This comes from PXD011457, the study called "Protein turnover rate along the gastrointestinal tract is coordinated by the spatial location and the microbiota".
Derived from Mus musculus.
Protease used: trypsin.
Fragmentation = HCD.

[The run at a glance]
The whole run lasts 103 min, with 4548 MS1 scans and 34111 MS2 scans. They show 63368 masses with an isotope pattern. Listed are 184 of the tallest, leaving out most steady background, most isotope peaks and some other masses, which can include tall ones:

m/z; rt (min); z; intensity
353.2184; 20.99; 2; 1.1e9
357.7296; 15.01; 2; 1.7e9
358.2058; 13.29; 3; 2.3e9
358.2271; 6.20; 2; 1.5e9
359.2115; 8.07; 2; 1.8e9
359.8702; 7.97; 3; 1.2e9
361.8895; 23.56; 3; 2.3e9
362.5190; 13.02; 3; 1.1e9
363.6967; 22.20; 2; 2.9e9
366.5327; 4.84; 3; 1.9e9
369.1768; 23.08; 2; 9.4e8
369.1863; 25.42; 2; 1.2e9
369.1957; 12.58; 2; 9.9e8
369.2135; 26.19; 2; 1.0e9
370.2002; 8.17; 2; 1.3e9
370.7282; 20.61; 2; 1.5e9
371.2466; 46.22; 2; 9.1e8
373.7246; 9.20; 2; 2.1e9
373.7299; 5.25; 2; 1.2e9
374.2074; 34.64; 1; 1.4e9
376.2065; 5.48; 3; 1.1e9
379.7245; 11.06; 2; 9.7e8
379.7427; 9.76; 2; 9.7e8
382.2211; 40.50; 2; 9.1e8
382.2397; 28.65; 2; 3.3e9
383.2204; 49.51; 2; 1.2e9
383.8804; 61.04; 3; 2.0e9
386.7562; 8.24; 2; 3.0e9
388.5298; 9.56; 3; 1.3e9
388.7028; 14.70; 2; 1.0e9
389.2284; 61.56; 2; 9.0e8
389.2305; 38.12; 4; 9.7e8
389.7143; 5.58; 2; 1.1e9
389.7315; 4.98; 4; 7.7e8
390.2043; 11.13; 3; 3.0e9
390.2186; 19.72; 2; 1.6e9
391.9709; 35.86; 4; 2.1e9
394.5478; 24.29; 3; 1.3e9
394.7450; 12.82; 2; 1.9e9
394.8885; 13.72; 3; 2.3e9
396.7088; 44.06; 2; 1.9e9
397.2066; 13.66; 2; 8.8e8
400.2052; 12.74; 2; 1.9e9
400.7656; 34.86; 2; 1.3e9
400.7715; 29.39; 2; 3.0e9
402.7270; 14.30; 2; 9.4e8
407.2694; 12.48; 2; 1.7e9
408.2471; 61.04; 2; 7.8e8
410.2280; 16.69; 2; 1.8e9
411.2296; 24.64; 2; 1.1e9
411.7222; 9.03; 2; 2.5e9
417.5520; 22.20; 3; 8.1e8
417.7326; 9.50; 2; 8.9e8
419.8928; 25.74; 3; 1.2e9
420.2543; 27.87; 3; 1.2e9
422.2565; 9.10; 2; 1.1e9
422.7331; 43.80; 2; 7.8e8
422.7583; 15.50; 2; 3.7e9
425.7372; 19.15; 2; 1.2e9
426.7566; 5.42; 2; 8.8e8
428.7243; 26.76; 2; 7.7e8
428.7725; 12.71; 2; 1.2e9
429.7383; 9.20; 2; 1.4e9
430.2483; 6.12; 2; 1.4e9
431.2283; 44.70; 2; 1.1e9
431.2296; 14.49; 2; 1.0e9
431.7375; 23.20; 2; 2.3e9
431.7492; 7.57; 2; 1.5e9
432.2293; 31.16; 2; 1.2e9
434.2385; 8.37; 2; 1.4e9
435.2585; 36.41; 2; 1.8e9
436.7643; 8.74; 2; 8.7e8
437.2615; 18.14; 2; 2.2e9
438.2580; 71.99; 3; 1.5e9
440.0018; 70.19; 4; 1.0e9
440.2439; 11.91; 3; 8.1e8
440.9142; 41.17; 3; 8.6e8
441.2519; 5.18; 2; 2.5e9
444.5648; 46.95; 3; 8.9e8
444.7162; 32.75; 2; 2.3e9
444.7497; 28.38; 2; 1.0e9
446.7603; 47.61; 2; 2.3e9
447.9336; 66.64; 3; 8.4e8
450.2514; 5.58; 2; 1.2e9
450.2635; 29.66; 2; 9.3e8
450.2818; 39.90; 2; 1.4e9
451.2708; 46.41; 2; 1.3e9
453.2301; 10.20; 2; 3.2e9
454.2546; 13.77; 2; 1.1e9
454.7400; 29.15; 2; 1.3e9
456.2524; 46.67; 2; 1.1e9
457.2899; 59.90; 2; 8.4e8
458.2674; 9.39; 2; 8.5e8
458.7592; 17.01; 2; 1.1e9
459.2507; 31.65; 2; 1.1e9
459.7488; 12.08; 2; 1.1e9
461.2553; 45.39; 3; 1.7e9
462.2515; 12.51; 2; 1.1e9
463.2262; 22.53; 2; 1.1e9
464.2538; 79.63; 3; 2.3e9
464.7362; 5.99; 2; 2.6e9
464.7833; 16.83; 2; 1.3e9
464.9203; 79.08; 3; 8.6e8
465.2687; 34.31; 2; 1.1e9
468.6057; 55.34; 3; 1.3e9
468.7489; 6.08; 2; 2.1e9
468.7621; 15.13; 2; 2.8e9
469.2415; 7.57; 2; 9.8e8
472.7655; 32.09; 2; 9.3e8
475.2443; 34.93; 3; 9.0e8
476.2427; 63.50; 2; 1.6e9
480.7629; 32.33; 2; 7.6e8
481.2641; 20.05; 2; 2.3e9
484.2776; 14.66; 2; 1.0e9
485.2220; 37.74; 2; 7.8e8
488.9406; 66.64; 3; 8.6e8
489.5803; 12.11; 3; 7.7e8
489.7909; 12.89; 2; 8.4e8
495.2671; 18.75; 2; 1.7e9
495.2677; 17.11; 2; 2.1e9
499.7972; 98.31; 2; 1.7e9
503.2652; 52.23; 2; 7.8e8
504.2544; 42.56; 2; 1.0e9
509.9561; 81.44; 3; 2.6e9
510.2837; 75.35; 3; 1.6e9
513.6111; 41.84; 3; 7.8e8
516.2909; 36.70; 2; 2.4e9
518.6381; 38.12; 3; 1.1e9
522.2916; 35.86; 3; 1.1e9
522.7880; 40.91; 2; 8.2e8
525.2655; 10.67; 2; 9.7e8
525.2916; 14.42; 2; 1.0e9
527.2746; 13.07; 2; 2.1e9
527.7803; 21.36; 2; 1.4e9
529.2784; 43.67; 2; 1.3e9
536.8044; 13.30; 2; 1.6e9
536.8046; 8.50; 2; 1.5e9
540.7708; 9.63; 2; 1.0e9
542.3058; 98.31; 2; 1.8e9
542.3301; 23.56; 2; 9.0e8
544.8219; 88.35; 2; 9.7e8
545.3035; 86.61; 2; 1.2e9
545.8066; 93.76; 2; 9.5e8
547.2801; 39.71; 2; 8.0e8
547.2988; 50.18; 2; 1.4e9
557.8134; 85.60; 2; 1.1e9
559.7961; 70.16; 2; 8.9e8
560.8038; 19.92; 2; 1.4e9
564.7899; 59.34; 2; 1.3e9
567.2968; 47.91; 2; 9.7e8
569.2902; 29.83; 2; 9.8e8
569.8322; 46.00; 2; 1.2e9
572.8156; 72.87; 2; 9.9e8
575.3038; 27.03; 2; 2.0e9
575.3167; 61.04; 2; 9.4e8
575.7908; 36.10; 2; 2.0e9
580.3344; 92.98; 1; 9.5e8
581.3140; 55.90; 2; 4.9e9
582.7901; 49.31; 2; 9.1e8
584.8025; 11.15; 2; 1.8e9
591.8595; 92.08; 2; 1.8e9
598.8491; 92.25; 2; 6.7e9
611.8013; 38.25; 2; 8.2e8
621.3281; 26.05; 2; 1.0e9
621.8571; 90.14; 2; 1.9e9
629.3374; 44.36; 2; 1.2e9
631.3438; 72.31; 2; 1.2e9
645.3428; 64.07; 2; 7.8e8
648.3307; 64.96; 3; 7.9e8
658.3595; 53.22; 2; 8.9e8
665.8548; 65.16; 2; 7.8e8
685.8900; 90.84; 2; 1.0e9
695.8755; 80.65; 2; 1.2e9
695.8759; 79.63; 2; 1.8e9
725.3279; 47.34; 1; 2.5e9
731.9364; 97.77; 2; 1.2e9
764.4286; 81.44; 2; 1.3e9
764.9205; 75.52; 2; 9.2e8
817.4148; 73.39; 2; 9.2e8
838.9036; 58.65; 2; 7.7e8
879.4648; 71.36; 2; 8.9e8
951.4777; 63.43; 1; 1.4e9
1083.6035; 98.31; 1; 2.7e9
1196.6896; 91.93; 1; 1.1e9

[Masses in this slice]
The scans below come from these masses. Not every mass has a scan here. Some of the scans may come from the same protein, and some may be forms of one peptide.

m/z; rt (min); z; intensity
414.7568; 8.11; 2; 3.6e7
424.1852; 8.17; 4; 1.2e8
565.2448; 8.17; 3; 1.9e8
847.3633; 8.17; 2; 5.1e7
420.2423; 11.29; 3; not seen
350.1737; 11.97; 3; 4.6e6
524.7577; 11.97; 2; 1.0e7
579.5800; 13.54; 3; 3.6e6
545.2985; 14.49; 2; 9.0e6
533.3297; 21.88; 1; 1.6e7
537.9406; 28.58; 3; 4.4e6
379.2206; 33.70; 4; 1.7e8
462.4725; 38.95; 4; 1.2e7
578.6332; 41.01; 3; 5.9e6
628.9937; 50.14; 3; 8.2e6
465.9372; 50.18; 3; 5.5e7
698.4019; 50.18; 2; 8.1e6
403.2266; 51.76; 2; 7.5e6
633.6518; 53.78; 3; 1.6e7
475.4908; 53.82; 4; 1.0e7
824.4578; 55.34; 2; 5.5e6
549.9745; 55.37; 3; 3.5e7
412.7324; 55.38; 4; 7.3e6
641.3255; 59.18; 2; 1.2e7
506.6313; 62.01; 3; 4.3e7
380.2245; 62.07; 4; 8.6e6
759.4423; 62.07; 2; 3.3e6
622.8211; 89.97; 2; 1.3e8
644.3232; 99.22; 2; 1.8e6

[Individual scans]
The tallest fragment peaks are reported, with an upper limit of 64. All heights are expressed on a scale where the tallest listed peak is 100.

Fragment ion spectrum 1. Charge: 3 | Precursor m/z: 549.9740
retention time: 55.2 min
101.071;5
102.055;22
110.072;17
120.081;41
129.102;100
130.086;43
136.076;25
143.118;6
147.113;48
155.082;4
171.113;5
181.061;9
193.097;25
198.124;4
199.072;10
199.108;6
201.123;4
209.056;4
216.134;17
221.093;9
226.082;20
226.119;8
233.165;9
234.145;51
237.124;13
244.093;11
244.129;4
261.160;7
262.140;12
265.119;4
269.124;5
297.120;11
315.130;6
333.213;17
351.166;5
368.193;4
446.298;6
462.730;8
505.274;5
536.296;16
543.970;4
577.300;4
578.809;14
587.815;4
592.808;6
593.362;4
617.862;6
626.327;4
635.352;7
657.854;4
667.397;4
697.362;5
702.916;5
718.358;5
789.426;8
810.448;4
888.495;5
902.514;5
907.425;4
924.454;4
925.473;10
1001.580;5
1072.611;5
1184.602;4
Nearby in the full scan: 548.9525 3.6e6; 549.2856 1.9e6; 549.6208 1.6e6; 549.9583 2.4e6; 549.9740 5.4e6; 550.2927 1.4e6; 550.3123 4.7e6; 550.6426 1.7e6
Assignment: ENAVKREDLFIVSK
Certainty: 0.99
Lower-ranked matches: none
Source protein: Aldo-keto reductase family 1 member B7 (Akr1b7, P21300)
Fragment annotation:
m/z 129.102: y1-H2O+
m/z 234.145: y2+
m/z 147.113: y1+
m/z 130.086: y1-NH3+
m/z 120.081: imm F
m/z 102.055: a1+
m/z 226.082: b2-H2O+
m/z 333.213: y3+
m/z 216.134: y2-H2O+
m/z 297.120: b3-H2O+
m/z 244.093: b2+
m/z 233.165: int. LF-CO
m/z 462.730: b8-H2O++
m/z 261.160: int. LF
m/z 143.118: int. AV-CO
m/z 446.298: y4+
m/z 315.130: b3+
m/z 617.862: y10++
m/z 592.808: b10-H2O++
m/z 171.113: int. AV
m/z 702.916: y12++
m/z 667.397: y11++
m/z 924.454: b8-H2O+
m/z 543.970: precursor-H2O+++
m/z 1184.602: b10-H2O+
m/z 593.362: y5+

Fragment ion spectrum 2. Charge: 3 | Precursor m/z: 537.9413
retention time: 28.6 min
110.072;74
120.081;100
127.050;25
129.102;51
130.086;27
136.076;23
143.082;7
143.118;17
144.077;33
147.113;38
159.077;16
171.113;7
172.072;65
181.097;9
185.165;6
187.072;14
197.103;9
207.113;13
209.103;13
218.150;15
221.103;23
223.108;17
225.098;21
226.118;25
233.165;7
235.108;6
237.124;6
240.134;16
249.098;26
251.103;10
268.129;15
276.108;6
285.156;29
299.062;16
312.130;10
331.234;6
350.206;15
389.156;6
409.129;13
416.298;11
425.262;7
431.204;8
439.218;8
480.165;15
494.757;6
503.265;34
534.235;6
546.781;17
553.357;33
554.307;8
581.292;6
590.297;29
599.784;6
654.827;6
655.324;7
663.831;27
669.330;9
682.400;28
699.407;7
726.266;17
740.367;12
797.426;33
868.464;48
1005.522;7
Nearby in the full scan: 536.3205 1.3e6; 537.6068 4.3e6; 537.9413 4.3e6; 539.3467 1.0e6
Assignment: NGLFSSHADEHRLK at M+1
Certainty: 0.99
Lower-ranked matches: none
Source protein: Ectonucleoside triphosphate diphosphohydrolase 7 (Entpd7, Q3TCT4)
Fragment annotation:
m/z 120.081: imm F
m/z 110.072: imm H
m/z 172.072: b2+
m/z 129.102: y1-H2O+
m/z 868.464: y7+
m/z 147.113: y1+
m/z 503.265: y8++
m/z 144.077: a2+
m/z 553.357: y4+
m/z 797.426: y6+
m/z 285.156: b3+
m/z 590.297: y10++
m/z 682.400: y5+
m/z 130.086: y1-NH3+
m/z 663.831: y11++
m/z 225.098: int. SH
m/z 143.118: int. GL-CO
m/z 546.781: y9++
m/z 159.077: int. AD-CO
m/z 268.129: b3-NH3+
m/z 187.072: int. AD
m/z 209.103: int. HA
m/z 207.113: int. FS-CO
m/z 740.367: y13-NH3++
m/z 416.298: y3+
m/z 312.130: int. SSH
m/z 197.103: int. SH-CO
m/z 1005.522: y8+
m/z 171.113: int. GL
m/z 655.324: y11-NH3++
m/z 235.108: int. FS
m/z 581.292: y10-H2O++
m/z 654.827: y11-H2O++

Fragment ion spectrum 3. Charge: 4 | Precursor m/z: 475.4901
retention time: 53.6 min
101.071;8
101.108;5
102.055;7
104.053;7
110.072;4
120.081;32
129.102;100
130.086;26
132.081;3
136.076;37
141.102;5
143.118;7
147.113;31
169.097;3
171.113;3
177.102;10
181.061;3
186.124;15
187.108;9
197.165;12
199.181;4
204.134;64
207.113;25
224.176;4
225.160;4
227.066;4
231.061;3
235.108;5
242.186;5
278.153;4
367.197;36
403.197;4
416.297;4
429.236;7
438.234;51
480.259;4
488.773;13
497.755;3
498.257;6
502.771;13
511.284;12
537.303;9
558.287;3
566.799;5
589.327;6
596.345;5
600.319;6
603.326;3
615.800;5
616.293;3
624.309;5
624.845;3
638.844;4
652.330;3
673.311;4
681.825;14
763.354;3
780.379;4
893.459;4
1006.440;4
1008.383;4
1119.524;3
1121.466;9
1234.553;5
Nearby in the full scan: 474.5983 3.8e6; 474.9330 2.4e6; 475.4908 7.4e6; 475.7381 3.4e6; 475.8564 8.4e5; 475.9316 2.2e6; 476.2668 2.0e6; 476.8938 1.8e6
Assignment: KLIERC(+57.02)GFQDDVAYGK
Certainty: 0.99
Lower-ranked matches: none
Source protein: Unconventional myosin-Id (Myo1d, Q5SYD0)
Fragment annotation:
m/z 129.102: y1-H2O+
m/z 204.134: y2+
m/z 438.234: y4+
m/z 136.076: imm Y
m/z 367.197: y3+
m/z 120.081: imm F
m/z 147.113: y1+
m/z 130.086: y1-NH3+
m/z 207.113: int. AY-CO
m/z 186.124: y2-H2O+
m/z 681.825: b11++
m/z 502.771: b8++
m/z 187.108: y2-NH3+
m/z 537.303: y5+
m/z 101.071: imm Q
m/z 143.118: int. VA-CO
m/z 102.055: imm E
m/z 429.236: b7++
m/z 615.800: b10-NH3++
m/z 242.186: b2+
m/z 566.799: b9++
m/z 101.108: a1+
m/z 235.108: int. AY
m/z 624.309: b10++
m/z 225.160: b2-NH3+
m/z 673.311: b11-NH3++
m/z 224.176: b2-H2O+
m/z 231.061: int. DD
m/z 171.113: int. VA
m/z 652.330: y6+
m/z 558.287: b9-NH3++

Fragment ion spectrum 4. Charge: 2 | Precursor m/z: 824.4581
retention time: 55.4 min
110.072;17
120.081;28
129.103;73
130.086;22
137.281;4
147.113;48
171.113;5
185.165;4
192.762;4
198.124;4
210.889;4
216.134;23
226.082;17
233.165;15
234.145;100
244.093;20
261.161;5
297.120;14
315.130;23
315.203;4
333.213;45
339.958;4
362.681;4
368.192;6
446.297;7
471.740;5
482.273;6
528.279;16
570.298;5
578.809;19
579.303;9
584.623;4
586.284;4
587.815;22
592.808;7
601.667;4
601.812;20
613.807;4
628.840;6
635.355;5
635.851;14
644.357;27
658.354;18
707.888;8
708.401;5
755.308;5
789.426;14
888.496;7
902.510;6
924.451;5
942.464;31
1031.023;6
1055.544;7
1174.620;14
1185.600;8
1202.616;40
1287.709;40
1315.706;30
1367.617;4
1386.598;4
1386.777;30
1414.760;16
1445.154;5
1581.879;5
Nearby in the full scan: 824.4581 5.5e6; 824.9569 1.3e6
Same neutral mass as scan 1, at another charge and at about the same time. The peaks in common include that scan's b2+, b3+, y1+, y2+, y3+ and y4+.
Assignment: ENAVKREDLFIVSK
Certainty: 0.99
Lower-ranked matches: none
Source protein: Aldo-keto reductase family 1 member B7 (Akr1b7, P21300)
Fragment annotation:
m/z 234.145: y2+
m/z 129.103: y1-H2O+
m/z 147.113: y1+
m/z 333.213: y3+
m/z 1287.709: a11+
m/z 1202.616: b10+
m/z 942.464: b8+
m/z 1315.706: b11+
m/z 1386.777: a12+
m/z 120.081: imm F
m/z 315.130: b3+
m/z 216.134: y2-H2O+
m/z 130.086: y1-NH3+
m/z 601.812: b10++
m/z 244.093: b2+
m/z 658.354: b11++
m/z 226.082: b2-H2O+
m/z 1414.760: b12+
m/z 528.279: b9++
m/z 233.165: int. LF-CO
m/z 297.120: b3-H2O+
m/z 1174.620: a10+
m/z 1185.600: b10-NH3+
m/z 707.888: b12++
m/z 592.808: b10-H2O++
m/z 446.297: y4+
m/z 1055.544: b9+
m/z 924.451: b8-H2O+
m/z 171.113: int. AV
m/z 471.740: b8++
m/z 261.161: int. LF
m/z 315.203: y3-H2O+

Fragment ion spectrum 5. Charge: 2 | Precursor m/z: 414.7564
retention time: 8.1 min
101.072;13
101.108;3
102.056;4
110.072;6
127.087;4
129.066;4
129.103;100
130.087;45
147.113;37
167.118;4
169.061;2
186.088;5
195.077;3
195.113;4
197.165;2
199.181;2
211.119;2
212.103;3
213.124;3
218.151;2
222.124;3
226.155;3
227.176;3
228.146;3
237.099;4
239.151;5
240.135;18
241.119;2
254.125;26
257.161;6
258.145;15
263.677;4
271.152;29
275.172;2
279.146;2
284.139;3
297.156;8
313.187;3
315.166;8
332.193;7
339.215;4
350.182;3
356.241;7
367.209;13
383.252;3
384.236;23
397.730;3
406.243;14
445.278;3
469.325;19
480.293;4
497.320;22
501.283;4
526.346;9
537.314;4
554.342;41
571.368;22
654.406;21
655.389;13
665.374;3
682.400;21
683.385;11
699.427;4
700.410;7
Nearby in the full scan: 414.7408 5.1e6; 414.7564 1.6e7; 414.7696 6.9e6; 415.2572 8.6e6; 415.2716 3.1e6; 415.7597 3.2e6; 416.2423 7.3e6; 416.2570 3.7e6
Assignment: NRLLGQK
Certainty: 0.99
Lower-ranked matches: none
Source protein: Ectonucleoside triphosphate diphosphohydrolase 7 (Entpd7, Q3TCT4)
Fragment annotation:
m/z 129.103: y1-H2O+
m/z 130.087: y1-NH3+
m/z 554.342: b5+
m/z 147.113: y1+
m/z 271.152: b2+
m/z 254.125: b2-NH3+
m/z 384.236: b3+
m/z 497.320: b4+
m/z 682.400: b6+
m/z 654.406: a6+
m/z 469.325: a4+
m/z 258.145: y2-NH3+
m/z 406.243: precursor-NH3++
m/z 101.072: imm Q
m/z 367.209: b3-NH3+
m/z 526.346: a5+
m/z 315.166: y3-NH3+
m/z 356.241: a3+
m/z 332.193: y3+
m/z 257.161: y2-H2O+
m/z 186.088: int. GQ
m/z 537.314: b5-NH3+
m/z 480.293: b4-NH3+
m/z 665.374: b6-NH3+
m/z 227.176: int. LL
m/z 101.108: imm K
m/z 445.278: y4+
m/z 199.181: int. LL-CO
m/z 275.172: y2+

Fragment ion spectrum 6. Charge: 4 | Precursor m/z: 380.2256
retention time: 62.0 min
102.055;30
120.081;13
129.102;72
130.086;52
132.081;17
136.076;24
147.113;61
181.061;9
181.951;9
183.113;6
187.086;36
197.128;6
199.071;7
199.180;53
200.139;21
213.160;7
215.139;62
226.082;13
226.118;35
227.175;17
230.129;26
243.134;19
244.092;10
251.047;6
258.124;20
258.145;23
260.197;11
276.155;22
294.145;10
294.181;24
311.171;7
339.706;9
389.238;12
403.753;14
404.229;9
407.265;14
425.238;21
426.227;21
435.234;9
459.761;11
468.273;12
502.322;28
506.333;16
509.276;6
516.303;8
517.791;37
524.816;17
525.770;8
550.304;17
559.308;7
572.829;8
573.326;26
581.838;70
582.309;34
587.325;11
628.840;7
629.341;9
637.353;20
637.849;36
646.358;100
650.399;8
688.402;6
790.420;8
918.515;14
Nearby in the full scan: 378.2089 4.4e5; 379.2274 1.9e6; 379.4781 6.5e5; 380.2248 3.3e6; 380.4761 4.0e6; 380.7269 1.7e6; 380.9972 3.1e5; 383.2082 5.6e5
Assignment: ILENIERARYLK
Certainty: 0.99
Lower-ranked matches: none
Source protein: ATP-binding cassette sub-family G member 5 (Abcg5, Q99PE8)
Fragment annotation:
m/z 646.358: y10++
m/z 129.102: y1-H2O+
m/z 581.838: y9++
m/z 215.139: int. LE-CO
m/z 147.113: y1+
m/z 199.180: a2+
m/z 130.086: y1-NH3+
m/z 637.849: y10-NH3++
m/z 102.055: imm E
m/z 573.326: y9-NH3++
m/z 136.076: imm Y
m/z 637.353: y10-H2O++
m/z 243.134: int. LE
m/z 227.175: b2+
m/z 524.816: y8++
m/z 403.753: y6++
m/z 918.515: y7-NH3+
m/z 226.082: int. EN-H2O
m/z 468.273: y7++
m/z 459.761: y7-NH3++
m/z 260.197: y2+
m/z 244.092: int. EN
m/z 516.303: y8-NH3++
m/z 650.399: y5+
m/z 572.829: y9-H2O++

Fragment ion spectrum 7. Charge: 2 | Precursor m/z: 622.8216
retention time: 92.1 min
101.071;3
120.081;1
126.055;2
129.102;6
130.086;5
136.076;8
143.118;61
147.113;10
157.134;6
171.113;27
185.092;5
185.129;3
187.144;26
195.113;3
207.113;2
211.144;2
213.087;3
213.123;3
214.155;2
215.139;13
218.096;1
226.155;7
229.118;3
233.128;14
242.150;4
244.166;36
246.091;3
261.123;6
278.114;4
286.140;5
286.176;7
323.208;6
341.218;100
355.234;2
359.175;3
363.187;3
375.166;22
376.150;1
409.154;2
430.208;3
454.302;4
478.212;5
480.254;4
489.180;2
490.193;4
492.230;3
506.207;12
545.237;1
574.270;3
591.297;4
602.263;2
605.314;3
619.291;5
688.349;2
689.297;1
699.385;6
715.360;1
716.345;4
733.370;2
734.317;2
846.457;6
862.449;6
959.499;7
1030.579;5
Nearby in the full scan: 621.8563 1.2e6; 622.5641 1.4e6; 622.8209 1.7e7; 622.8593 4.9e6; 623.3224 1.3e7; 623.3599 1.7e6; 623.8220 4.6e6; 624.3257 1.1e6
Assignment: GLDPYNMLPPK
Certainty: 0.99
Lower-ranked matches: none
Source protein: Cytochrome c oxidase subunit 5B, mitochondrial (Cox5b, P19536)
Fragment annotation:
m/z 341.218: y3+
m/z 143.118: a2+
m/z 244.166: y2+
m/z 171.113: b2+
m/z 375.166: int. PYN
m/z 233.128: int. PY-CO
m/z 506.207: int. PYNM
m/z 147.113: y1+
m/z 136.076: imm Y
m/z 959.499: y8+
m/z 226.155: y2-H2O+
m/z 862.449: y7+
m/z 699.385: y6+
m/z 129.102: y1-H2O+
m/z 261.123: int. PY
m/z 323.208: y3-H2O+
m/z 185.092: int. DP-CO
m/z 286.140: b3+
m/z 130.086: y1-NH3+
m/z 619.291: int. PYNML
m/z 454.302: y4+
m/z 278.114: int. YN
m/z 716.345: int. PYNMLP
m/z 490.193: int. DPYN
m/z 480.254: y8++
m/z 229.118: int. LD
m/z 195.113: int. PP
m/z 213.087: int. DP
m/z 246.091: int. NM
m/z 359.175: int. NML
m/z 409.154: int. YNM
m/z 211.144: int. LP
m/z 218.096: int. NM-CO
m/z 376.150: int. DPY
Another precursor seems to contribute: TLAILQIESEK (2+, m/z 622.86): b2+ 215.139, b3+ 286.176, y3+ 363.187, y4+ 492.230, y5+ 605.314, y6+ 733.370, y7+ 846.457, y9+ 1030.579

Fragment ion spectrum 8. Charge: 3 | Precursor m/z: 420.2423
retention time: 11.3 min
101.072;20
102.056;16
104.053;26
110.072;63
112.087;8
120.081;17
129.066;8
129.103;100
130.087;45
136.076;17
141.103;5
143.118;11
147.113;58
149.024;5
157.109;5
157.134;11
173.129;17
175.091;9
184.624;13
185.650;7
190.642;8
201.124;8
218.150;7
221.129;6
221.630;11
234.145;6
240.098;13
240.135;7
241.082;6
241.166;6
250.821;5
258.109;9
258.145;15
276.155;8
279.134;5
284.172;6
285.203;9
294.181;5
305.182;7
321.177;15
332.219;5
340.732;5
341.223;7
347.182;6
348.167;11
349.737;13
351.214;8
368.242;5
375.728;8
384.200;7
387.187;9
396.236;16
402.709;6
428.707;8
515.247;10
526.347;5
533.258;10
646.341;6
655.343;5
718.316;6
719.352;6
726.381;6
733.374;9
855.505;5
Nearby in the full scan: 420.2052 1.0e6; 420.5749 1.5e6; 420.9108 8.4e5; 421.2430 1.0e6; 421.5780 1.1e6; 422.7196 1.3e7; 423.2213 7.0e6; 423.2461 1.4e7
Assignment: RKLQSLEQEK
Certainty: 0.99
Lower-ranked matches: none
Source protein: Neurabin-2 (Ppp1r9b, Q6R891)
Fragment annotation:
m/z 129.103: y1-H2O+
m/z 147.113: y1+
m/z 130.087: y1-NH3+
m/z 101.072: imm Q
m/z 102.056: imm E
m/z 258.145: y2-H2O+
m/z 533.258: y4+
m/z 515.247: y4-H2O+
m/z 387.187: y3-NH3+
m/z 733.374: y6+
m/z 285.203: b2+
m/z 276.155: y2+
m/z 190.642: b3-H2O++
m/z 112.087: imm R-NH3
m/z 646.341: y5+
m/z 526.347: b4+
m/z 855.505: b7+

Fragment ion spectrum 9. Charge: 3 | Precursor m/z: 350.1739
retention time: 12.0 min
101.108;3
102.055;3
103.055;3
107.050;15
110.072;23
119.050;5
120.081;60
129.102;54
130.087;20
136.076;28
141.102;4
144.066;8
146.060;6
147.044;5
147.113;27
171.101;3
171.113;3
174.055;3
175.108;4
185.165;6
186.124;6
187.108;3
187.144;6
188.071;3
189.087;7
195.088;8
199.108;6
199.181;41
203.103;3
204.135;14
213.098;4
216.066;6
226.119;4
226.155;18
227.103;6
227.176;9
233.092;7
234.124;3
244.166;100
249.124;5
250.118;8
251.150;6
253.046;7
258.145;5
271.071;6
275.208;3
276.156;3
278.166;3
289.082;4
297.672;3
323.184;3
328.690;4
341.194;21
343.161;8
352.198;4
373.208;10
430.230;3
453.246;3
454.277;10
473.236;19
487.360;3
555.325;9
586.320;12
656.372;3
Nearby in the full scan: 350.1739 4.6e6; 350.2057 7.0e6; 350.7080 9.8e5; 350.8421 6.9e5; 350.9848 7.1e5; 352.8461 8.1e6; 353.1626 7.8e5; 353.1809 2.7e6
Assignment: NYDTTIHGK
Certainty: 0.99
Lower-ranked matches: none
Source protein: Unconventional myosin-Id (Myo1d, Q5SYD0)
Fragment annotation:
m/z 129.102: y1-H2O+
m/z 136.076: imm Y
m/z 147.113: y1+
m/z 110.072: imm H
m/z 341.194: y3+
m/z 130.087: y1-NH3+
m/z 204.135: y2+
m/z 454.277: y4+
m/z 555.325: y5+
m/z 250.118: a2+
m/z 186.124: y2-H2O+
m/z 328.690: y6++
m/z 352.198: int. TIH
m/z 171.101: y3++
m/z 278.166: y5++
m/z 101.108: imm K
m/z 323.184: y3-H2O+
m/z 453.246: int. TTIH
m/z 187.108: y2-NH3+
m/z 656.372: y6+

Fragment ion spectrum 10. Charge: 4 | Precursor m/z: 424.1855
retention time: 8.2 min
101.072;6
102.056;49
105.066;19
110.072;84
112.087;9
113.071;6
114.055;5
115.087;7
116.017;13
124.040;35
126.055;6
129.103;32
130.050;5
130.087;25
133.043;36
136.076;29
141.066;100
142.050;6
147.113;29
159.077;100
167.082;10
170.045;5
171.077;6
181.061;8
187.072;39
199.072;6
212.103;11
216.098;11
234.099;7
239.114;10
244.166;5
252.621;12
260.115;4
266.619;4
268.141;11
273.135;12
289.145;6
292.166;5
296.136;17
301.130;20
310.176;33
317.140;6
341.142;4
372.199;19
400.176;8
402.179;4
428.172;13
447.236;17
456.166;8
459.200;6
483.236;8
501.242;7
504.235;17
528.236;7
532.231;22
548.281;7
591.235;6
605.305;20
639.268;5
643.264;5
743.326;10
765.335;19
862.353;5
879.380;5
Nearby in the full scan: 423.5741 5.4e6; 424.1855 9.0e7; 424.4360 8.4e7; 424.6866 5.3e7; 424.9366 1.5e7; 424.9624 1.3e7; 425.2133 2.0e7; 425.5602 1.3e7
Assignment: GESQRC(+57.02)PNC(+57.02)GTHYK
Certainty: 0.99
Lower-ranked matches: none
Source protein: Cytochrome c oxidase subunit 5B, mitochondrial (Cox5b, P19536)
Fragment annotation:
m/z 159.077: a2+
m/z 110.072: imm H
m/z 102.056: imm E
m/z 187.072: b2+
m/z 133.043: imm C(cam)
m/z 310.176: y2+
m/z 129.103: y1-H2O+
m/z 136.076: imm Y
m/z 147.113: y1+
m/z 130.087: y1-NH3+
m/z 532.231: int. SQRC(+57.02)
m/z 605.305: y5+
m/z 372.199: int. SQR
m/z 765.335: y6+
m/z 447.236: y3+
m/z 296.136: int. GTH
m/z 112.087: imm R-NH3
m/z 456.166: int. C(+57.02)GTH
m/z 501.242: int. ESQR
m/z 548.281: y4+
m/z 528.236: int. RC(+57.02)PN
m/z 101.072: imm Q
m/z 459.200: int. GTHY
m/z 292.166: y2-H2O+
m/z 879.380: y7+
m/z 862.353: y7-NH3+
m/z 402.179: int. THY

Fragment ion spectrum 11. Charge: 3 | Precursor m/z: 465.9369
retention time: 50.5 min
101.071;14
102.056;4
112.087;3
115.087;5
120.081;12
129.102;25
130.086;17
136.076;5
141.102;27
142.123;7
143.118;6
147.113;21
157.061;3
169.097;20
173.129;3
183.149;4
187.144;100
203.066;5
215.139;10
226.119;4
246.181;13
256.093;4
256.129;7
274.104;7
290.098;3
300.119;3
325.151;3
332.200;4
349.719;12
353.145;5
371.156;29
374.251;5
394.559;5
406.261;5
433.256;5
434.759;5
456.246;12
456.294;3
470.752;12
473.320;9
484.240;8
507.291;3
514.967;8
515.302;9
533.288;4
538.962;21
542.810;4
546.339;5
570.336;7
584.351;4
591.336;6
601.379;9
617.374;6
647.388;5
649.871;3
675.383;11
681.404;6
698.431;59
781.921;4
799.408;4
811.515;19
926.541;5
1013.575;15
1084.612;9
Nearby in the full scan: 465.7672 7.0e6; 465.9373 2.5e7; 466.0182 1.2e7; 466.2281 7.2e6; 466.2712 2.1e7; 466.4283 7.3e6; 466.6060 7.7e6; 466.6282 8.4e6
Assignment: TIPASDLPQVRAK
Certainty: 0.99
Lower-ranked matches: none
Source protein: Unconventional myosin-Id (Myo1d, Q5SYD0)
Fragment annotation:
m/z 187.144: a2+
m/z 698.431: y6+
m/z 371.156: int. PASD
m/z 141.102: int. PA-CO
m/z 129.102: y1-H2O+
m/z 147.113: y1+
m/z 169.097: int. PA
m/z 811.515: y7+
m/z 130.086: y1-NH3+
m/z 1013.575: y9+
m/z 101.071: imm Q
m/z 349.719: y6++
m/z 215.139: b2+
m/z 473.320: y4+
m/z 1084.612: y10+
m/z 601.379: y5+
m/z 484.240: int. PASDL
m/z 274.104: int. ASD
m/z 256.129: int. PAS
m/z 591.336: y11++
m/z 681.404: y6-NH3+
m/z 203.066: int. SD
m/z 394.559: y11+++
m/z 374.251: y3+
m/z 406.261: y7++
m/z 926.541: y8+
m/z 226.119: int. PQ
m/z 256.093: int. ASD-H2O
m/z 542.810: y10++
m/z 584.351: y5-NH3+
m/z 507.291: y9++
m/z 456.294: y4-NH3+
m/z 112.087: imm R-NH3

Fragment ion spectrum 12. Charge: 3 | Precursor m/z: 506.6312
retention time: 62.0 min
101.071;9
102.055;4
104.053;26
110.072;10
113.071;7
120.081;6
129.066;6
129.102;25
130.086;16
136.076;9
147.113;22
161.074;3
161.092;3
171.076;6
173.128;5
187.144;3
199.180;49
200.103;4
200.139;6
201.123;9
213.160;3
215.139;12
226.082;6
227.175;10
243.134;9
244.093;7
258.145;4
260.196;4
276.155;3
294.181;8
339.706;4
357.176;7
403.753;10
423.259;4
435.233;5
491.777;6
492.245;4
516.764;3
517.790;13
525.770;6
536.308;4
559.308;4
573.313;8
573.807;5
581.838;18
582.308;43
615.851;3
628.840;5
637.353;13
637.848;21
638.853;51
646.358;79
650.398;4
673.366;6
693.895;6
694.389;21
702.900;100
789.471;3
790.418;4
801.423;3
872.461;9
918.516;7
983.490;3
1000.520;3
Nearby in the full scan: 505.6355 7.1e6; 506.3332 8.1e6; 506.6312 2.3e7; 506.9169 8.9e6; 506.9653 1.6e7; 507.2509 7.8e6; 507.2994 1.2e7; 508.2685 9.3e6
The same neutral mass as scan 6, at another charge and at about the same time. Shared peaks include that scan's b2+, y1+, y2+, y5+, y6++, y9++ and y10++.
Assignment: ILENIERARYLK
Certainty: 0.99
Lower-ranked matches: none
Source protein: ATP-binding cassette sub-family G member 5 (Abcg5, Q99PE8)
Fragment annotation:
m/z 702.900: y11++
m/z 646.358: y10++
m/z 199.180: a2+
m/z 129.102: y1-H2O+
m/z 147.113: y1+
m/z 637.848: y10-NH3++
m/z 581.838: y9++
m/z 130.086: y1-NH3+
m/z 637.353: y10-H2O++
m/z 215.139: int. LE-CO
m/z 227.175: b2+
m/z 403.753: y6++
m/z 243.134: int. LE
m/z 136.076: imm Y
m/z 357.176: int. LEN
m/z 244.093: int. EN
m/z 918.516: y7-NH3+
m/z 693.895: y11-H2O++
m/z 226.082: int. EN-H2O
m/z 423.259: y3+
m/z 650.398: y5+
m/z 260.196: y2+
m/z 102.055: imm E
m/z 789.471: y6-NH3+
Another precursor seems to contribute: AGMSTAQAQHFLEK (3+, m/z 506.92): b2+ 129.066, y2+ 276.155, y4+ 536.308, y5+ 673.366, y6+ 801.423, y7+ 872.461, y8+ 1000.520

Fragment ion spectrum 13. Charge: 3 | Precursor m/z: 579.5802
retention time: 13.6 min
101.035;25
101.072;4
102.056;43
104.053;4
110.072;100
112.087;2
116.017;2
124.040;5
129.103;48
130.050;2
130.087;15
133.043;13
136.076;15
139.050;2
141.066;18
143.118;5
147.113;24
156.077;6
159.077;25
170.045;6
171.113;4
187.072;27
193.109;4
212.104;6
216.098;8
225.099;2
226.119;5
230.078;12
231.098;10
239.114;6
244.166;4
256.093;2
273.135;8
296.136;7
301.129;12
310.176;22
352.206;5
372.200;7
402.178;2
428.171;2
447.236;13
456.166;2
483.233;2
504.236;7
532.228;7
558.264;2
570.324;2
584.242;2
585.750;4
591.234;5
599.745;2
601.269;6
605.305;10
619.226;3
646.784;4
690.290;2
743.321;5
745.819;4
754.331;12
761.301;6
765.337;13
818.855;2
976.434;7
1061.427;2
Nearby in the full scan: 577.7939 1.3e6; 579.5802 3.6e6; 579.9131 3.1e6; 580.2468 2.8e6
Relative to scan 10, the neutral mass is about 43.01 Da heavier. Shared peaks include that scan's y1+, y2+, y3+, y5+ and y6+. Moved by the same mass: that scan's b2+ to 230.078.
Assignment: (+43.01)-GESQRC(+57.02)PNC(+57.02)GTHYK
Certainty: 0.90
Lower-ranked matches: none
Source protein: Cytochrome c oxidase subunit 5B, mitochondrial (Cox5b, P19536)
Fragment annotation:
m/z 110.072: imm H
m/z 129.103: y1-H2O+
m/z 102.056: imm E
m/z 101.035: b1+
m/z 159.077: int. GT
m/z 147.113: y1+
m/z 310.176: y2+
m/z 141.066: int. GT-H2O
m/z 130.087: y1-NH3+
m/z 136.076: imm Y
m/z 133.043: imm C(cam)
m/z 765.337: y6+
m/z 447.236: y3+
m/z 754.331: y12++
m/z 230.078: b2+
m/z 301.129: int. HY
m/z 605.305: y5+
m/z 273.135: int. HY-CO
m/z 216.098: int. SQ
m/z 976.434: y8+
m/z 296.136: int. GTH
m/z 372.200: int. SQR
m/z 532.228: int. SQRC(+57.02)
m/z 239.114: int. TH
m/z 761.301: b6+
m/z 601.269: b5+
m/z 212.104: int. PN
m/z 745.819: y12-NH3++
m/z 646.784: y10++
m/z 101.072: imm Q
m/z 402.178: int. THY
m/z 818.855: y13++
m/z 456.166: int. C(+57.02)GTH
m/z 584.242: b5-NH3+
m/z 112.087: imm R-NH3

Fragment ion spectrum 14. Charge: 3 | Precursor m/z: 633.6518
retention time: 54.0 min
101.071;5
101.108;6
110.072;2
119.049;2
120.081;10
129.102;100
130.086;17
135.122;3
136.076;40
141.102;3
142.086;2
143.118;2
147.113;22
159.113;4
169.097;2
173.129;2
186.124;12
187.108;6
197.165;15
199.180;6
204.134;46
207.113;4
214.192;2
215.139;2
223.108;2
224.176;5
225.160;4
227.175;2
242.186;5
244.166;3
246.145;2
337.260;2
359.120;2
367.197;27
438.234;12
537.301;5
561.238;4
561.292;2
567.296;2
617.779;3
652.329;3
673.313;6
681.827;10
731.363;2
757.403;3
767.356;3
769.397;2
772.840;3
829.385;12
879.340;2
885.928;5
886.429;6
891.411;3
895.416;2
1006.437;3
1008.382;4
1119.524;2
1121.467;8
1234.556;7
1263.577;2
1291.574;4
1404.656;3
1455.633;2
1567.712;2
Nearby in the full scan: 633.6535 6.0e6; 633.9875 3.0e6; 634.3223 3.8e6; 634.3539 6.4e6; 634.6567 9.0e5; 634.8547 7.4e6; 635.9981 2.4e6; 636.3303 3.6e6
Same neutral mass as scan 3, at another charge and at about the same time. Shared peaks include that scan's b2+, b11++, y1+, y2+, y3+, y4+, y5+ and y6+.
Assignment: KLIERC(+57.02)GFQDDVAYGK
Certainty: 0.99
Lower-ranked matches: none
Source protein: Unconventional myosin-Id (Myo1d, Q5SYD0)
Fragment annotation:
m/z 129.102: y1-H2O+
m/z 204.134: y2+
m/z 136.076: imm Y
m/z 367.197: y3+
m/z 147.113: y1+
m/z 130.086: y1-NH3+
m/z 829.385: y14++
m/z 438.234: y4+
m/z 186.124: y2-H2O+
m/z 681.827: b11++
m/z 120.081: imm F
m/z 886.429: y15++ 13C
m/z 187.108: y2-NH3+
m/z 101.108: a1+
m/z 199.180: int. LI-CO
m/z 673.313: b11-NH3++
m/z 537.301: y5+
m/z 242.186: b2+
m/z 101.071: imm Q
m/z 224.176: b2-H2O+
m/z 885.928: y15++
m/z 225.160: b2-NH3+
m/z 652.329: y6+
m/z 772.840: y13++
m/z 767.356: y7+
m/z 359.120: int. QDD
m/z 731.363: b12++
m/z 337.260: b3-H2O+
m/z 214.192: a2+
m/z 227.175: int. LI
m/z 895.416: y8+

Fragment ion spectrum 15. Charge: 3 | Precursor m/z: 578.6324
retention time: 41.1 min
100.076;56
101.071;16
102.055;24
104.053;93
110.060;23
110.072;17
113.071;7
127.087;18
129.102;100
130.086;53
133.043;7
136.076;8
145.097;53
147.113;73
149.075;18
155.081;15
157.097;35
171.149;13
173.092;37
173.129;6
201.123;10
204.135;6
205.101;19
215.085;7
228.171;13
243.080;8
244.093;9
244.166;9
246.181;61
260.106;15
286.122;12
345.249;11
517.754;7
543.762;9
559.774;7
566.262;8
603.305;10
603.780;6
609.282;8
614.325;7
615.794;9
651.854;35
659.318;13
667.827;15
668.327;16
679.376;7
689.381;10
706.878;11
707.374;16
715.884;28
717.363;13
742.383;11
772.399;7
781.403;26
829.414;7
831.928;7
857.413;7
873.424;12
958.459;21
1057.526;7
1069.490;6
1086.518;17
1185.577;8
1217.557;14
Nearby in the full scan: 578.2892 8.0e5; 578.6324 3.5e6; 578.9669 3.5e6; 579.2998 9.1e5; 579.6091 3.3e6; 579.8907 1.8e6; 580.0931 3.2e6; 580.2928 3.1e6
Assignment: ATMQTVRAADTNEVVK
Certainty: 0.99
Lower-ranked matches: none
Source protein: Inositol polyphosphate-5-phosphatase A (Inpp5a, Q7TNC9)
Fragment annotation:
m/z 129.102: y1-H2O+
m/z 104.053: imm M
m/z 147.113: y1+
m/z 246.181: y2+
m/z 130.086: y1-NH3+
m/z 145.097: a2+
m/z 173.092: b2+
m/z 651.854: y12++
m/z 715.884: y13++
m/z 781.403: y14++
m/z 102.055: imm E
m/z 101.071: imm Q
m/z 707.374: y13-NH3++
m/z 260.106: int. MQ
m/z 155.081: b2-H2O+
m/z 228.171: y2-H2O+
m/z 286.122: b3-H2O+
m/z 345.249: y3+
m/z 706.878: y13-H2O++
m/z 689.381: y6+
m/z 201.123: int. TV
m/z 244.093: int. NE
m/z 772.399: y14-H2O++
m/z 831.928: y15++
m/z 173.129: y3++

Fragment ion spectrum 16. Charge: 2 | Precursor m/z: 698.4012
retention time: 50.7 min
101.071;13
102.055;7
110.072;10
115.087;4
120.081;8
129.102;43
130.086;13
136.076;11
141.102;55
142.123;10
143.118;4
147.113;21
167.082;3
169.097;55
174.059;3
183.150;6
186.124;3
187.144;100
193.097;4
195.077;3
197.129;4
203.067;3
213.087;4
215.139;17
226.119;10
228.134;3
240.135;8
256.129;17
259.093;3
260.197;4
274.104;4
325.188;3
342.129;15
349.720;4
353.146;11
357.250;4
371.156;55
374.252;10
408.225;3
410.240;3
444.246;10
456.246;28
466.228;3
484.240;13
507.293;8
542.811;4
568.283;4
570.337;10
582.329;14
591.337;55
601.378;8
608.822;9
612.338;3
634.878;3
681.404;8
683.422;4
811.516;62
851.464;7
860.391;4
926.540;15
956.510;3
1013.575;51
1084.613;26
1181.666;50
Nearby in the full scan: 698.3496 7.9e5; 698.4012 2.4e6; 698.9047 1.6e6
Same neutral mass as scan 11, at another charge and at about the same time. The peaks in common include that scan's y6++, y7+, y8+, y9+, y9++, y10+, y10++ and y11++.
Assignment: TIPASDLPQVRAK
Certainty: 0.99
Lower-ranked matches: none
Source protein: Unconventional myosin-Id (Myo1d, Q5SYD0)
Fragment annotation:
m/z 187.144: a2+
m/z 811.516: y7+
m/z 141.102: int. PA-CO
m/z 169.097: int. PA
m/z 371.156: int. PASD
m/z 591.337: y11++
m/z 1013.575: y9+
m/z 1181.666: y11+
m/z 129.102: y1-H2O+
m/z 1084.613: y10+
m/z 147.113: y1+
m/z 256.129: int. PAS
m/z 215.139: b2+
m/z 926.540: y8+
m/z 582.329: y11-H2O++
m/z 484.240: int. PASDL
m/z 101.071: imm Q
m/z 130.086: y1-NH3+
m/z 374.252: y3+
m/z 226.119: int. PQ
m/z 681.404: y6-NH3+
m/z 601.378: y5+
m/z 507.293: y9++
m/z 349.720: y6++
m/z 197.129: b2-H2O+
m/z 274.104: int. ASD
m/z 542.811: y10++
m/z 325.188: int. PQV
m/z 228.134: int. QV
m/z 203.067: int. SD

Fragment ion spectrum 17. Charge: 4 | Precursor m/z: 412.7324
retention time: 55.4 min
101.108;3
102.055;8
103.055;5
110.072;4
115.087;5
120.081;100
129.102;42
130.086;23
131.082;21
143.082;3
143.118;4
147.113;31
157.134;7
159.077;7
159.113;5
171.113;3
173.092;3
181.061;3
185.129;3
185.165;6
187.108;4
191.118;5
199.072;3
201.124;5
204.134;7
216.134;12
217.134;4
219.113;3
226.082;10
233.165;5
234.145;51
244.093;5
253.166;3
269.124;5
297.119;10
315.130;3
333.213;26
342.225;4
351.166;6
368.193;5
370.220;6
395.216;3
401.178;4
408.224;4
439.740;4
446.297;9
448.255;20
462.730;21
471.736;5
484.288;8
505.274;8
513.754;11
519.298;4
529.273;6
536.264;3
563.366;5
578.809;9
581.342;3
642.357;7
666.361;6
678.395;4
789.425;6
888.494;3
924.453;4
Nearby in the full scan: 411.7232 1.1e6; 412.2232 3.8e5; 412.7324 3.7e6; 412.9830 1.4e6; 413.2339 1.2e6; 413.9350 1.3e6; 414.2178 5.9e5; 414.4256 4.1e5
Same neutral mass as scan 1, in a different charge state and at about the same time. Shared peaks include that scan's b2+, b3+, y1+, y2+, y3+ and y4+.
Assignment: ENAVKREDLFIVSK
Certainty: 0.99
Lower-ranked matches: none
Source protein: Aldo-keto reductase family 1 member B7 (Akr1b7, P21300)
Fragment annotation:
m/z 120.081: imm F
m/z 234.145: y2+
m/z 129.102: y1-H2O+
m/z 147.113: y1+
m/z 333.213: y3+
m/z 130.086: y1-NH3+
m/z 462.730: b8-H2O++
m/z 216.134: y2-H2O+
m/z 297.119: b3-H2O+
m/z 226.082: b2-H2O+
m/z 446.297: y4+
m/z 102.055: a1+
m/z 529.273: int. KRED
m/z 244.093: b2+
m/z 159.113: int. VS-CO
m/z 471.736: b8++
m/z 924.453: b8-H2O+
m/z 401.178: int. RED
m/z 143.118: int. AV-CO
m/z 187.108: int. VS
m/z 315.130: b3+
m/z 101.108: imm K
m/z 171.113: int. AV

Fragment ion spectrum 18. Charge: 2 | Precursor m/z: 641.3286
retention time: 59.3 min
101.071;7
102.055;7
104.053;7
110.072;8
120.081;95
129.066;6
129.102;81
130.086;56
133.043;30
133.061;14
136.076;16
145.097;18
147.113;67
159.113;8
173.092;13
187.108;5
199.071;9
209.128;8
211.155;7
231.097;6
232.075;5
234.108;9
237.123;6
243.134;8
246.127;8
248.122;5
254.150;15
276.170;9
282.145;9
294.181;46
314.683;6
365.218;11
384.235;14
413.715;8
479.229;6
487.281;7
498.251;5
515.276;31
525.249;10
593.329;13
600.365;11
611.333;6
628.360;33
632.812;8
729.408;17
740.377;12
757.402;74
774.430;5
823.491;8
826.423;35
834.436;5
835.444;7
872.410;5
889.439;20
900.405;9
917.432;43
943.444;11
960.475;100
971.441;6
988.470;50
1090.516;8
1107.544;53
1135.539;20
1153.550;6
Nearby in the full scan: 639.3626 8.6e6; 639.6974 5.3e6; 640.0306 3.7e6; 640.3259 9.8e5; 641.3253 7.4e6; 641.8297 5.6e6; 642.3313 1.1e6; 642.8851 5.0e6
Assignment: RVQMLEC(+57.02)AFK
Certainty: 0.99
Lower-ranked matches: none
Source protein: ATP-binding cassette sub-family G member 5 (Abcg5, Q99PE8)
Fragment annotation:
m/z 960.475: a8+
m/z 120.081: imm F
m/z 129.102: y1-H2O+
m/z 757.402: b6+
m/z 147.113: y1+
m/z 130.086: y1-NH3+
m/z 1107.544: a9+
m/z 988.470: b8+
m/z 294.181: y2+
m/z 917.432: b7+
m/z 628.360: b5+
m/z 515.276: b4+
m/z 133.043: imm C(cam)
m/z 1135.539: b9+
m/z 889.439: a7+
m/z 729.408: a6+
m/z 384.235: b3+
m/z 740.377: b6-NH3+
m/z 600.365: a5+
m/z 365.218: y3+
m/z 525.249: y4+
m/z 276.170: y2-H2O+
m/z 900.405: b7-NH3+
m/z 632.812: precursor-NH3++
m/z 243.134: int. LE
m/z 101.071: imm Q
m/z 102.055: imm E
m/z 487.281: a4+
m/z 104.053: imm M
m/z 971.441: b8-NH3+
m/z 611.333: b5-NH3+
m/z 314.683: b5++
m/z 232.075: int. C(+57.02)A
m/z 498.251: b4-NH3+

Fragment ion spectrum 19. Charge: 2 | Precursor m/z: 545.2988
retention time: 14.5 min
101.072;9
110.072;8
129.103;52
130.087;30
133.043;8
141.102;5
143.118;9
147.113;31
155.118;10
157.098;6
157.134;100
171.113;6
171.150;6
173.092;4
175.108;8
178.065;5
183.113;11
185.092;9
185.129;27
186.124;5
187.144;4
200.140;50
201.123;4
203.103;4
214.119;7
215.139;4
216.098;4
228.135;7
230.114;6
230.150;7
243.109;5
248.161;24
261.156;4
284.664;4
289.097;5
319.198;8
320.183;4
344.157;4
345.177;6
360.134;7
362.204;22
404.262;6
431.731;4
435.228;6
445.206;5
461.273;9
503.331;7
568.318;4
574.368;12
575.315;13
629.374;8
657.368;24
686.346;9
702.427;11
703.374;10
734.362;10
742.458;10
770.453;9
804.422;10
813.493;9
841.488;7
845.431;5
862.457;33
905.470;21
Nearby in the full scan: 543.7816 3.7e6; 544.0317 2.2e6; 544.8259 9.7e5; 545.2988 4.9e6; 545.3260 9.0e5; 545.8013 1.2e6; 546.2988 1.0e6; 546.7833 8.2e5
Assignment: AITTQNVNTK
Certainty: 0.99
Lower-ranked matches: none
Source protein: Mothers against decapentaplegic homolog 3 (Smad3, Q8BUN5)
Fragment annotation:
m/z 157.134: a2+
m/z 129.103: y1-H2O+
m/z 147.113: y1+
m/z 130.087: y1-NH3+
m/z 185.129: b2+
m/z 248.161: y2+
m/z 362.204: y3+
m/z 905.470: y8+
m/z 575.315: y5+
m/z 703.374: y6+
m/z 804.422: y7+
m/z 101.072: imm Q
m/z 461.273: y4+
m/z 686.346: y6-NH3+
m/z 185.092: int. TT-H2O
m/z 175.108: int. TT-CO
m/z 230.150: y2-H2O+
m/z 214.119: int. NV
m/z 230.114: int. TQ
m/z 345.177: y3-NH3+
m/z 243.109: int. QN
m/z 186.124: int. NV-CO
m/z 445.206: int. TTQN
m/z 203.103: int. TT
m/z 215.139: int. IT
m/z 216.098: int. NT
m/z 187.144: int. IT-CO
m/z 344.157: int. TQN

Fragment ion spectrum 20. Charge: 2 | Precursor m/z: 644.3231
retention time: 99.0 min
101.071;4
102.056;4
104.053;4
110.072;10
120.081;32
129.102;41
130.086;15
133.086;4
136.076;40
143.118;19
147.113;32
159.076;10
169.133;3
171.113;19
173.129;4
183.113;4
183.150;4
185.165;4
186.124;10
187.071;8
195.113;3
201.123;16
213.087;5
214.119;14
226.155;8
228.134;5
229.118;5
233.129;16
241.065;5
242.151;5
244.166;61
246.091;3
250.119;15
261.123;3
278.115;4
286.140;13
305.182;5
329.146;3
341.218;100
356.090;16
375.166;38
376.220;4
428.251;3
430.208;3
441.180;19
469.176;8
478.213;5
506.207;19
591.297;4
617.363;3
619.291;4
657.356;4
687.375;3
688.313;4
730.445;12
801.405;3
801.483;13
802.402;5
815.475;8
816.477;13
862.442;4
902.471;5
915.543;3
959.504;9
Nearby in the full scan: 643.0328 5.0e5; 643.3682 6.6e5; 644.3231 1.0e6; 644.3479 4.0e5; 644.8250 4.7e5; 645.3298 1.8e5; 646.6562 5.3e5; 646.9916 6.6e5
Against scan 7, this peptide measures about 43.00 Da heavier. The peaks in common include scan 7's y1+, y2+, y3+, y7+ and y8+. Moved by the same mass: that scan's b2+ to 214.119, b3+ to 329.146.
Assignment: (+43.01)-GLDPYNMLPPK
Certainty: 0.85
Lower-ranked matches: another sequence or form 0.15
Source protein: Cytochrome c oxidase subunit 5B, mitochondrial (Cox5b, P19536)
Fragment annotation:
m/z 341.218: y3+
m/z 244.166: y2+
m/z 129.102: y1-H2O+
m/z 136.076: imm Y
m/z 375.166: int. PYN
m/z 147.113: y1+
m/z 506.207: int. PYNM
m/z 130.086: y1-NH3+
m/z 214.119: b2+
m/z 186.124: a2+
m/z 959.504: y8+
m/z 226.155: y2-H2O+
m/z 862.442: y7+
m/z 619.291: int. PYNML
m/z 104.053: imm M
m/z 329.146: b3+

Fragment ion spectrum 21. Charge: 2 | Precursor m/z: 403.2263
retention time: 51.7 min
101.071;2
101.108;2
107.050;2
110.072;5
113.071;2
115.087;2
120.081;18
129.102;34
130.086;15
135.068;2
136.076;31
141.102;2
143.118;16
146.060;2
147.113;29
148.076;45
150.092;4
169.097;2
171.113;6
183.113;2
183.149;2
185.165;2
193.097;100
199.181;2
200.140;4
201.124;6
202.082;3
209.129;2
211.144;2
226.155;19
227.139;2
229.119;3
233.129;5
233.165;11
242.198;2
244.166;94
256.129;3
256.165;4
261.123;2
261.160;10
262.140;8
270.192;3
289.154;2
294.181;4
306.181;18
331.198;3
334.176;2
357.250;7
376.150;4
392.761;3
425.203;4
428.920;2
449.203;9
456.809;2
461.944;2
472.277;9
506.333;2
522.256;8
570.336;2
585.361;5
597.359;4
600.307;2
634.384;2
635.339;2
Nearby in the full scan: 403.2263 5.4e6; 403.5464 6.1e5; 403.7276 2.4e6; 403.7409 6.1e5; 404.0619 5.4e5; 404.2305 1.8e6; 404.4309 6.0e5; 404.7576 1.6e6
Assignment: GLLPYDK
Certainty: 0.80
Lower-ranked matches: another sequence or form 0.20
Source protein: Mediator of RNA polymerase II transcription subunit 23 (Med23, Q80YQ2), if the peptide is right
Fragment annotation:
m/z 129.102: y1-H2O+
m/z 136.076: imm Y
m/z 147.113: y1+
m/z 143.118: a2+
m/z 130.086: y1-NH3+
m/z 262.140: y2+
m/z 522.256: y4+
m/z 171.113: b2+
m/z 425.203: y3+
m/z 101.108: imm K
m/z 635.339: y5+

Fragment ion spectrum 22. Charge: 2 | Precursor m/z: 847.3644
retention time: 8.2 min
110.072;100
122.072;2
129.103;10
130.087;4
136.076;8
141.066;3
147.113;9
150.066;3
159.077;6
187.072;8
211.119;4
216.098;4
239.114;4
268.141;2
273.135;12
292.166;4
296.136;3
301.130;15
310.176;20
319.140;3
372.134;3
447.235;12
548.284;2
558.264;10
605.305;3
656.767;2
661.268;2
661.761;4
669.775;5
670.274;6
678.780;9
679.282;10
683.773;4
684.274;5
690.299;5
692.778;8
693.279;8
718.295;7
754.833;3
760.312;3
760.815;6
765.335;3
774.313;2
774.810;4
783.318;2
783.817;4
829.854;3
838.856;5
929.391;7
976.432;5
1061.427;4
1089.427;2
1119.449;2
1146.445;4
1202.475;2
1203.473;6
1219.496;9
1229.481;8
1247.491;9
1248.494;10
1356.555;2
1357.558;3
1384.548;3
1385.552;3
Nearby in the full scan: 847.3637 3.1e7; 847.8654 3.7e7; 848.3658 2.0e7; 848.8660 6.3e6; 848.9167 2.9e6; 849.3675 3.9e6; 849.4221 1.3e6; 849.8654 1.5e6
The same neutral mass as scan 10, at another charge and at about the same time. Shared peaks include scan 10's b2+, y1+, y2+, y3+, y4+, y5+ and y6+.
Assignment: GESQRC(+57.02)PNC(+57.02)GTHYK
Certainty: 0.99
Lower-ranked matches: none
Source protein: Cytochrome c oxidase subunit 5B, mitochondrial (Cox5b, P19536)
Fragment annotation:
m/z 110.072: imm H
m/z 310.176: y2+
m/z 301.130: int. HY
m/z 447.235: y3+
m/z 273.135: int. HY-CO
m/z 129.103: y1-H2O+
m/z 558.264: b5+
m/z 1248.494: b11+ 13C
m/z 1247.491: b11+
m/z 147.113: y1+
m/z 1219.496: a11+
m/z 693.279: b12++ 13C
m/z 692.778: b12++
m/z 1229.481: b11-H2O+
m/z 136.076: imm Y
m/z 187.072: b2+
m/z 718.295: b6+
m/z 929.391: b8+
m/z 159.077: a2+
m/z 684.274: b12-H2O++ 13C
m/z 838.856: precursor-NH3++
m/z 690.299: a6+
m/z 976.432: y8+
m/z 292.166: y2-H2O+
m/z 130.087: y1-NH3+
m/z 216.098: int. SQ
m/z 1061.427: a9+
m/z 1146.445: b10+
m/z 683.773: b12-H2O++
m/z 211.119: int. TH-CO
m/z 239.114: int. TH
m/z 1385.552: b12+ 13C
m/z 765.335: y6+
m/z 1384.548: b12+
m/z 296.136: int. GTH
m/z 1357.558: a12+ 13C
m/z 605.305: y5+
m/z 372.134: int. C(+57.02)PN
m/z 548.284: y4+
m/z 1089.427: b9+
m/z 1356.555: a12+
m/z 774.313: b13++

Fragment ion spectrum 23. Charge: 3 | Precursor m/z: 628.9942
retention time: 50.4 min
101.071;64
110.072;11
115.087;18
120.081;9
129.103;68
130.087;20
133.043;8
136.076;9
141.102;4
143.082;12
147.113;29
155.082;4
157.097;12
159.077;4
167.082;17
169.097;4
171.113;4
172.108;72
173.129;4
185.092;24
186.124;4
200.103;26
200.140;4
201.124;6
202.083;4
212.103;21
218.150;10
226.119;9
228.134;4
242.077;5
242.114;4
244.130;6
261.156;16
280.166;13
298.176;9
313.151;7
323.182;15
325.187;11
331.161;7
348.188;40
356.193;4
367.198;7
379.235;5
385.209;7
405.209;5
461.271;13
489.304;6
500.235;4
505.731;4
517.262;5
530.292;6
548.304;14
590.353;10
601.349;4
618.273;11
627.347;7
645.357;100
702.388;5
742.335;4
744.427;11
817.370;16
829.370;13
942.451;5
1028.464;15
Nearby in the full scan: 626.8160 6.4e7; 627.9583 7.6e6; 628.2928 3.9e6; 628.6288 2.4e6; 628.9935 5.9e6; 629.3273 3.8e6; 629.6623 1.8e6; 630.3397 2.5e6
Assignment: (+57.02)-AASGTKEDPNLVPSISNK
Certainty: 0.65
Lower-ranked matches: another sequence or form 0.35
Source protein: Cytochrome c oxidase subunit 5B, mitochondrial (Cox5b, P19536), if the peptide is right
Fragment annotation:
m/z 645.357: y6+
m/z 172.108: a2+
m/z 129.103: y1-H2O+
m/z 101.071: a1+
m/z 348.188: y3+
m/z 147.113: y1+
m/z 200.103: b2+
m/z 185.092: int. PS
m/z 212.103: int. PN
m/z 130.087: y1-NH3+
m/z 167.082: int. PS-H2O
m/z 817.370: b8+
m/z 261.156: y2+
m/z 1028.464: b10+
m/z 323.182: y6++
m/z 548.304: y5+
m/z 280.166: int. PSI-H2O
m/z 461.271: y4+
m/z 157.097: int. PS-CO
m/z 744.427: y7+
m/z 325.187: int. PNL
m/z 298.176: int. PSI
m/z 385.209: int. PSIS
m/z 331.161: y3-NH3+
m/z 627.347: y6-H2O+
m/z 244.130: y2-NH3+
m/z 201.124: int. SI
m/z 530.292: y5-H2O+
m/z 173.129: int. SI-CO
m/z 200.140: int. NL-CO
m/z 202.083: int. SN
m/z 159.077: int. AS
m/z 505.731: b10-H2O++
m/z 228.134: int. NL

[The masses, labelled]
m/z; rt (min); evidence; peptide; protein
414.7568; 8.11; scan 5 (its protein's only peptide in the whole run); NRLLGQK; Entpd7 (rests on one peptide)
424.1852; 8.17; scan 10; GESQRC(+57.02)PNC(+57.02)GTHYK; Cox5b
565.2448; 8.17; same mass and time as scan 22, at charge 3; GESQRC(+57.02)PNC(+57.02)GTHYK; Cox5b
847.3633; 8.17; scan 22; GESQRC(+57.02)PNC(+57.02)GTHYK; Cox5b
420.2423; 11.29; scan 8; RKLQSLEQEK; Ppp1r9b
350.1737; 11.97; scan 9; NYDTTIHGK; Myo1d
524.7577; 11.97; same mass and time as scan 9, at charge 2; NYDTTIHGK; Myo1d
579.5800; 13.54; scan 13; (+43.01)-GESQRC(+57.02)PNC(+57.02)GTHYK; Cox5b
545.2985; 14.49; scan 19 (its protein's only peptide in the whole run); AITTQNVNTK; Smad3 (rests on one peptide)
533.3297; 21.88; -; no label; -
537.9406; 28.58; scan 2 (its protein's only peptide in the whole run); NGLFSSHADEHRLK at M+1; Entpd7 (rests on one peptide)
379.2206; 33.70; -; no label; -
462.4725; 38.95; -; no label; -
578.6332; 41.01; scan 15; ATMQTVRAADTNEVVK; Inpp5a
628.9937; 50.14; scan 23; (+57.02)-AASGTKEDPNLVPSISNK (uncertain); Cox5b, if the peptide is right
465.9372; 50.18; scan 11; TIPASDLPQVRAK; Myo1d
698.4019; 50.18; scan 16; TIPASDLPQVRAK; Myo1d
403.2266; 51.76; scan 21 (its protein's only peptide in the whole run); GLLPYDK (uncertain); Med23, if the peptide is right (rests on one peptide)
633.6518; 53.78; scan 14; KLIERC(+57.02)GFQDDVAYGK; Myo1d
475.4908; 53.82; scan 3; KLIERC(+57.02)GFQDDVAYGK; Myo1d
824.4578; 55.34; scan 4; ENAVKREDLFIVSK; Akr1b7
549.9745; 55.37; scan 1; ENAVKREDLFIVSK; Akr1b7
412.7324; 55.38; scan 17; ENAVKREDLFIVSK; Akr1b7
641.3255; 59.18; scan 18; RVQMLEC(+57.02)AFK; Abcg5
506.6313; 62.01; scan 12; ILENIERARYLK; Abcg5
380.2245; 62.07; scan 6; ILENIERARYLK; Abcg5
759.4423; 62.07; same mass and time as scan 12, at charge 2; ILENIERARYLK; Abcg5
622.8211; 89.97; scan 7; GLDPYNMLPPK; Cox5b
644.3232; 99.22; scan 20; (+43.01)-GLDPYNMLPPK; Cox5b

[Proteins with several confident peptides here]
- Scans 2 and 5: 2 peptides of Ectonucleoside triphosphate diphosphohydrolase 7 (Entpd7, Q3TCT4). These scans cover residues 336-342 and 461-474 of its 606 residues.
- Scans 3, 9, 11, 14 and 16: 3 peptides of Unconventional myosin-Id (Myo1d, Q5SYD0). These scans cover residues 367-375, 661-676 and 791-803 of its 1006 residues.
- Scans 6, 12 and 18: 2 peptides of ATP-binding cassette sub-family G member 5 (Abcg5, Q99PE8). These scans cover residues 322-331 and 339-350 of its 652 residues.
- Scans 7, 10, 13, 20 and 22: 2 peptides of Cytochrome c oxidase subunit 5B, mitochondrial (Cox5b, P19536). These scans cover residues 57-67 and 107-120 of its 128 residues. Scan 23 may belong here too.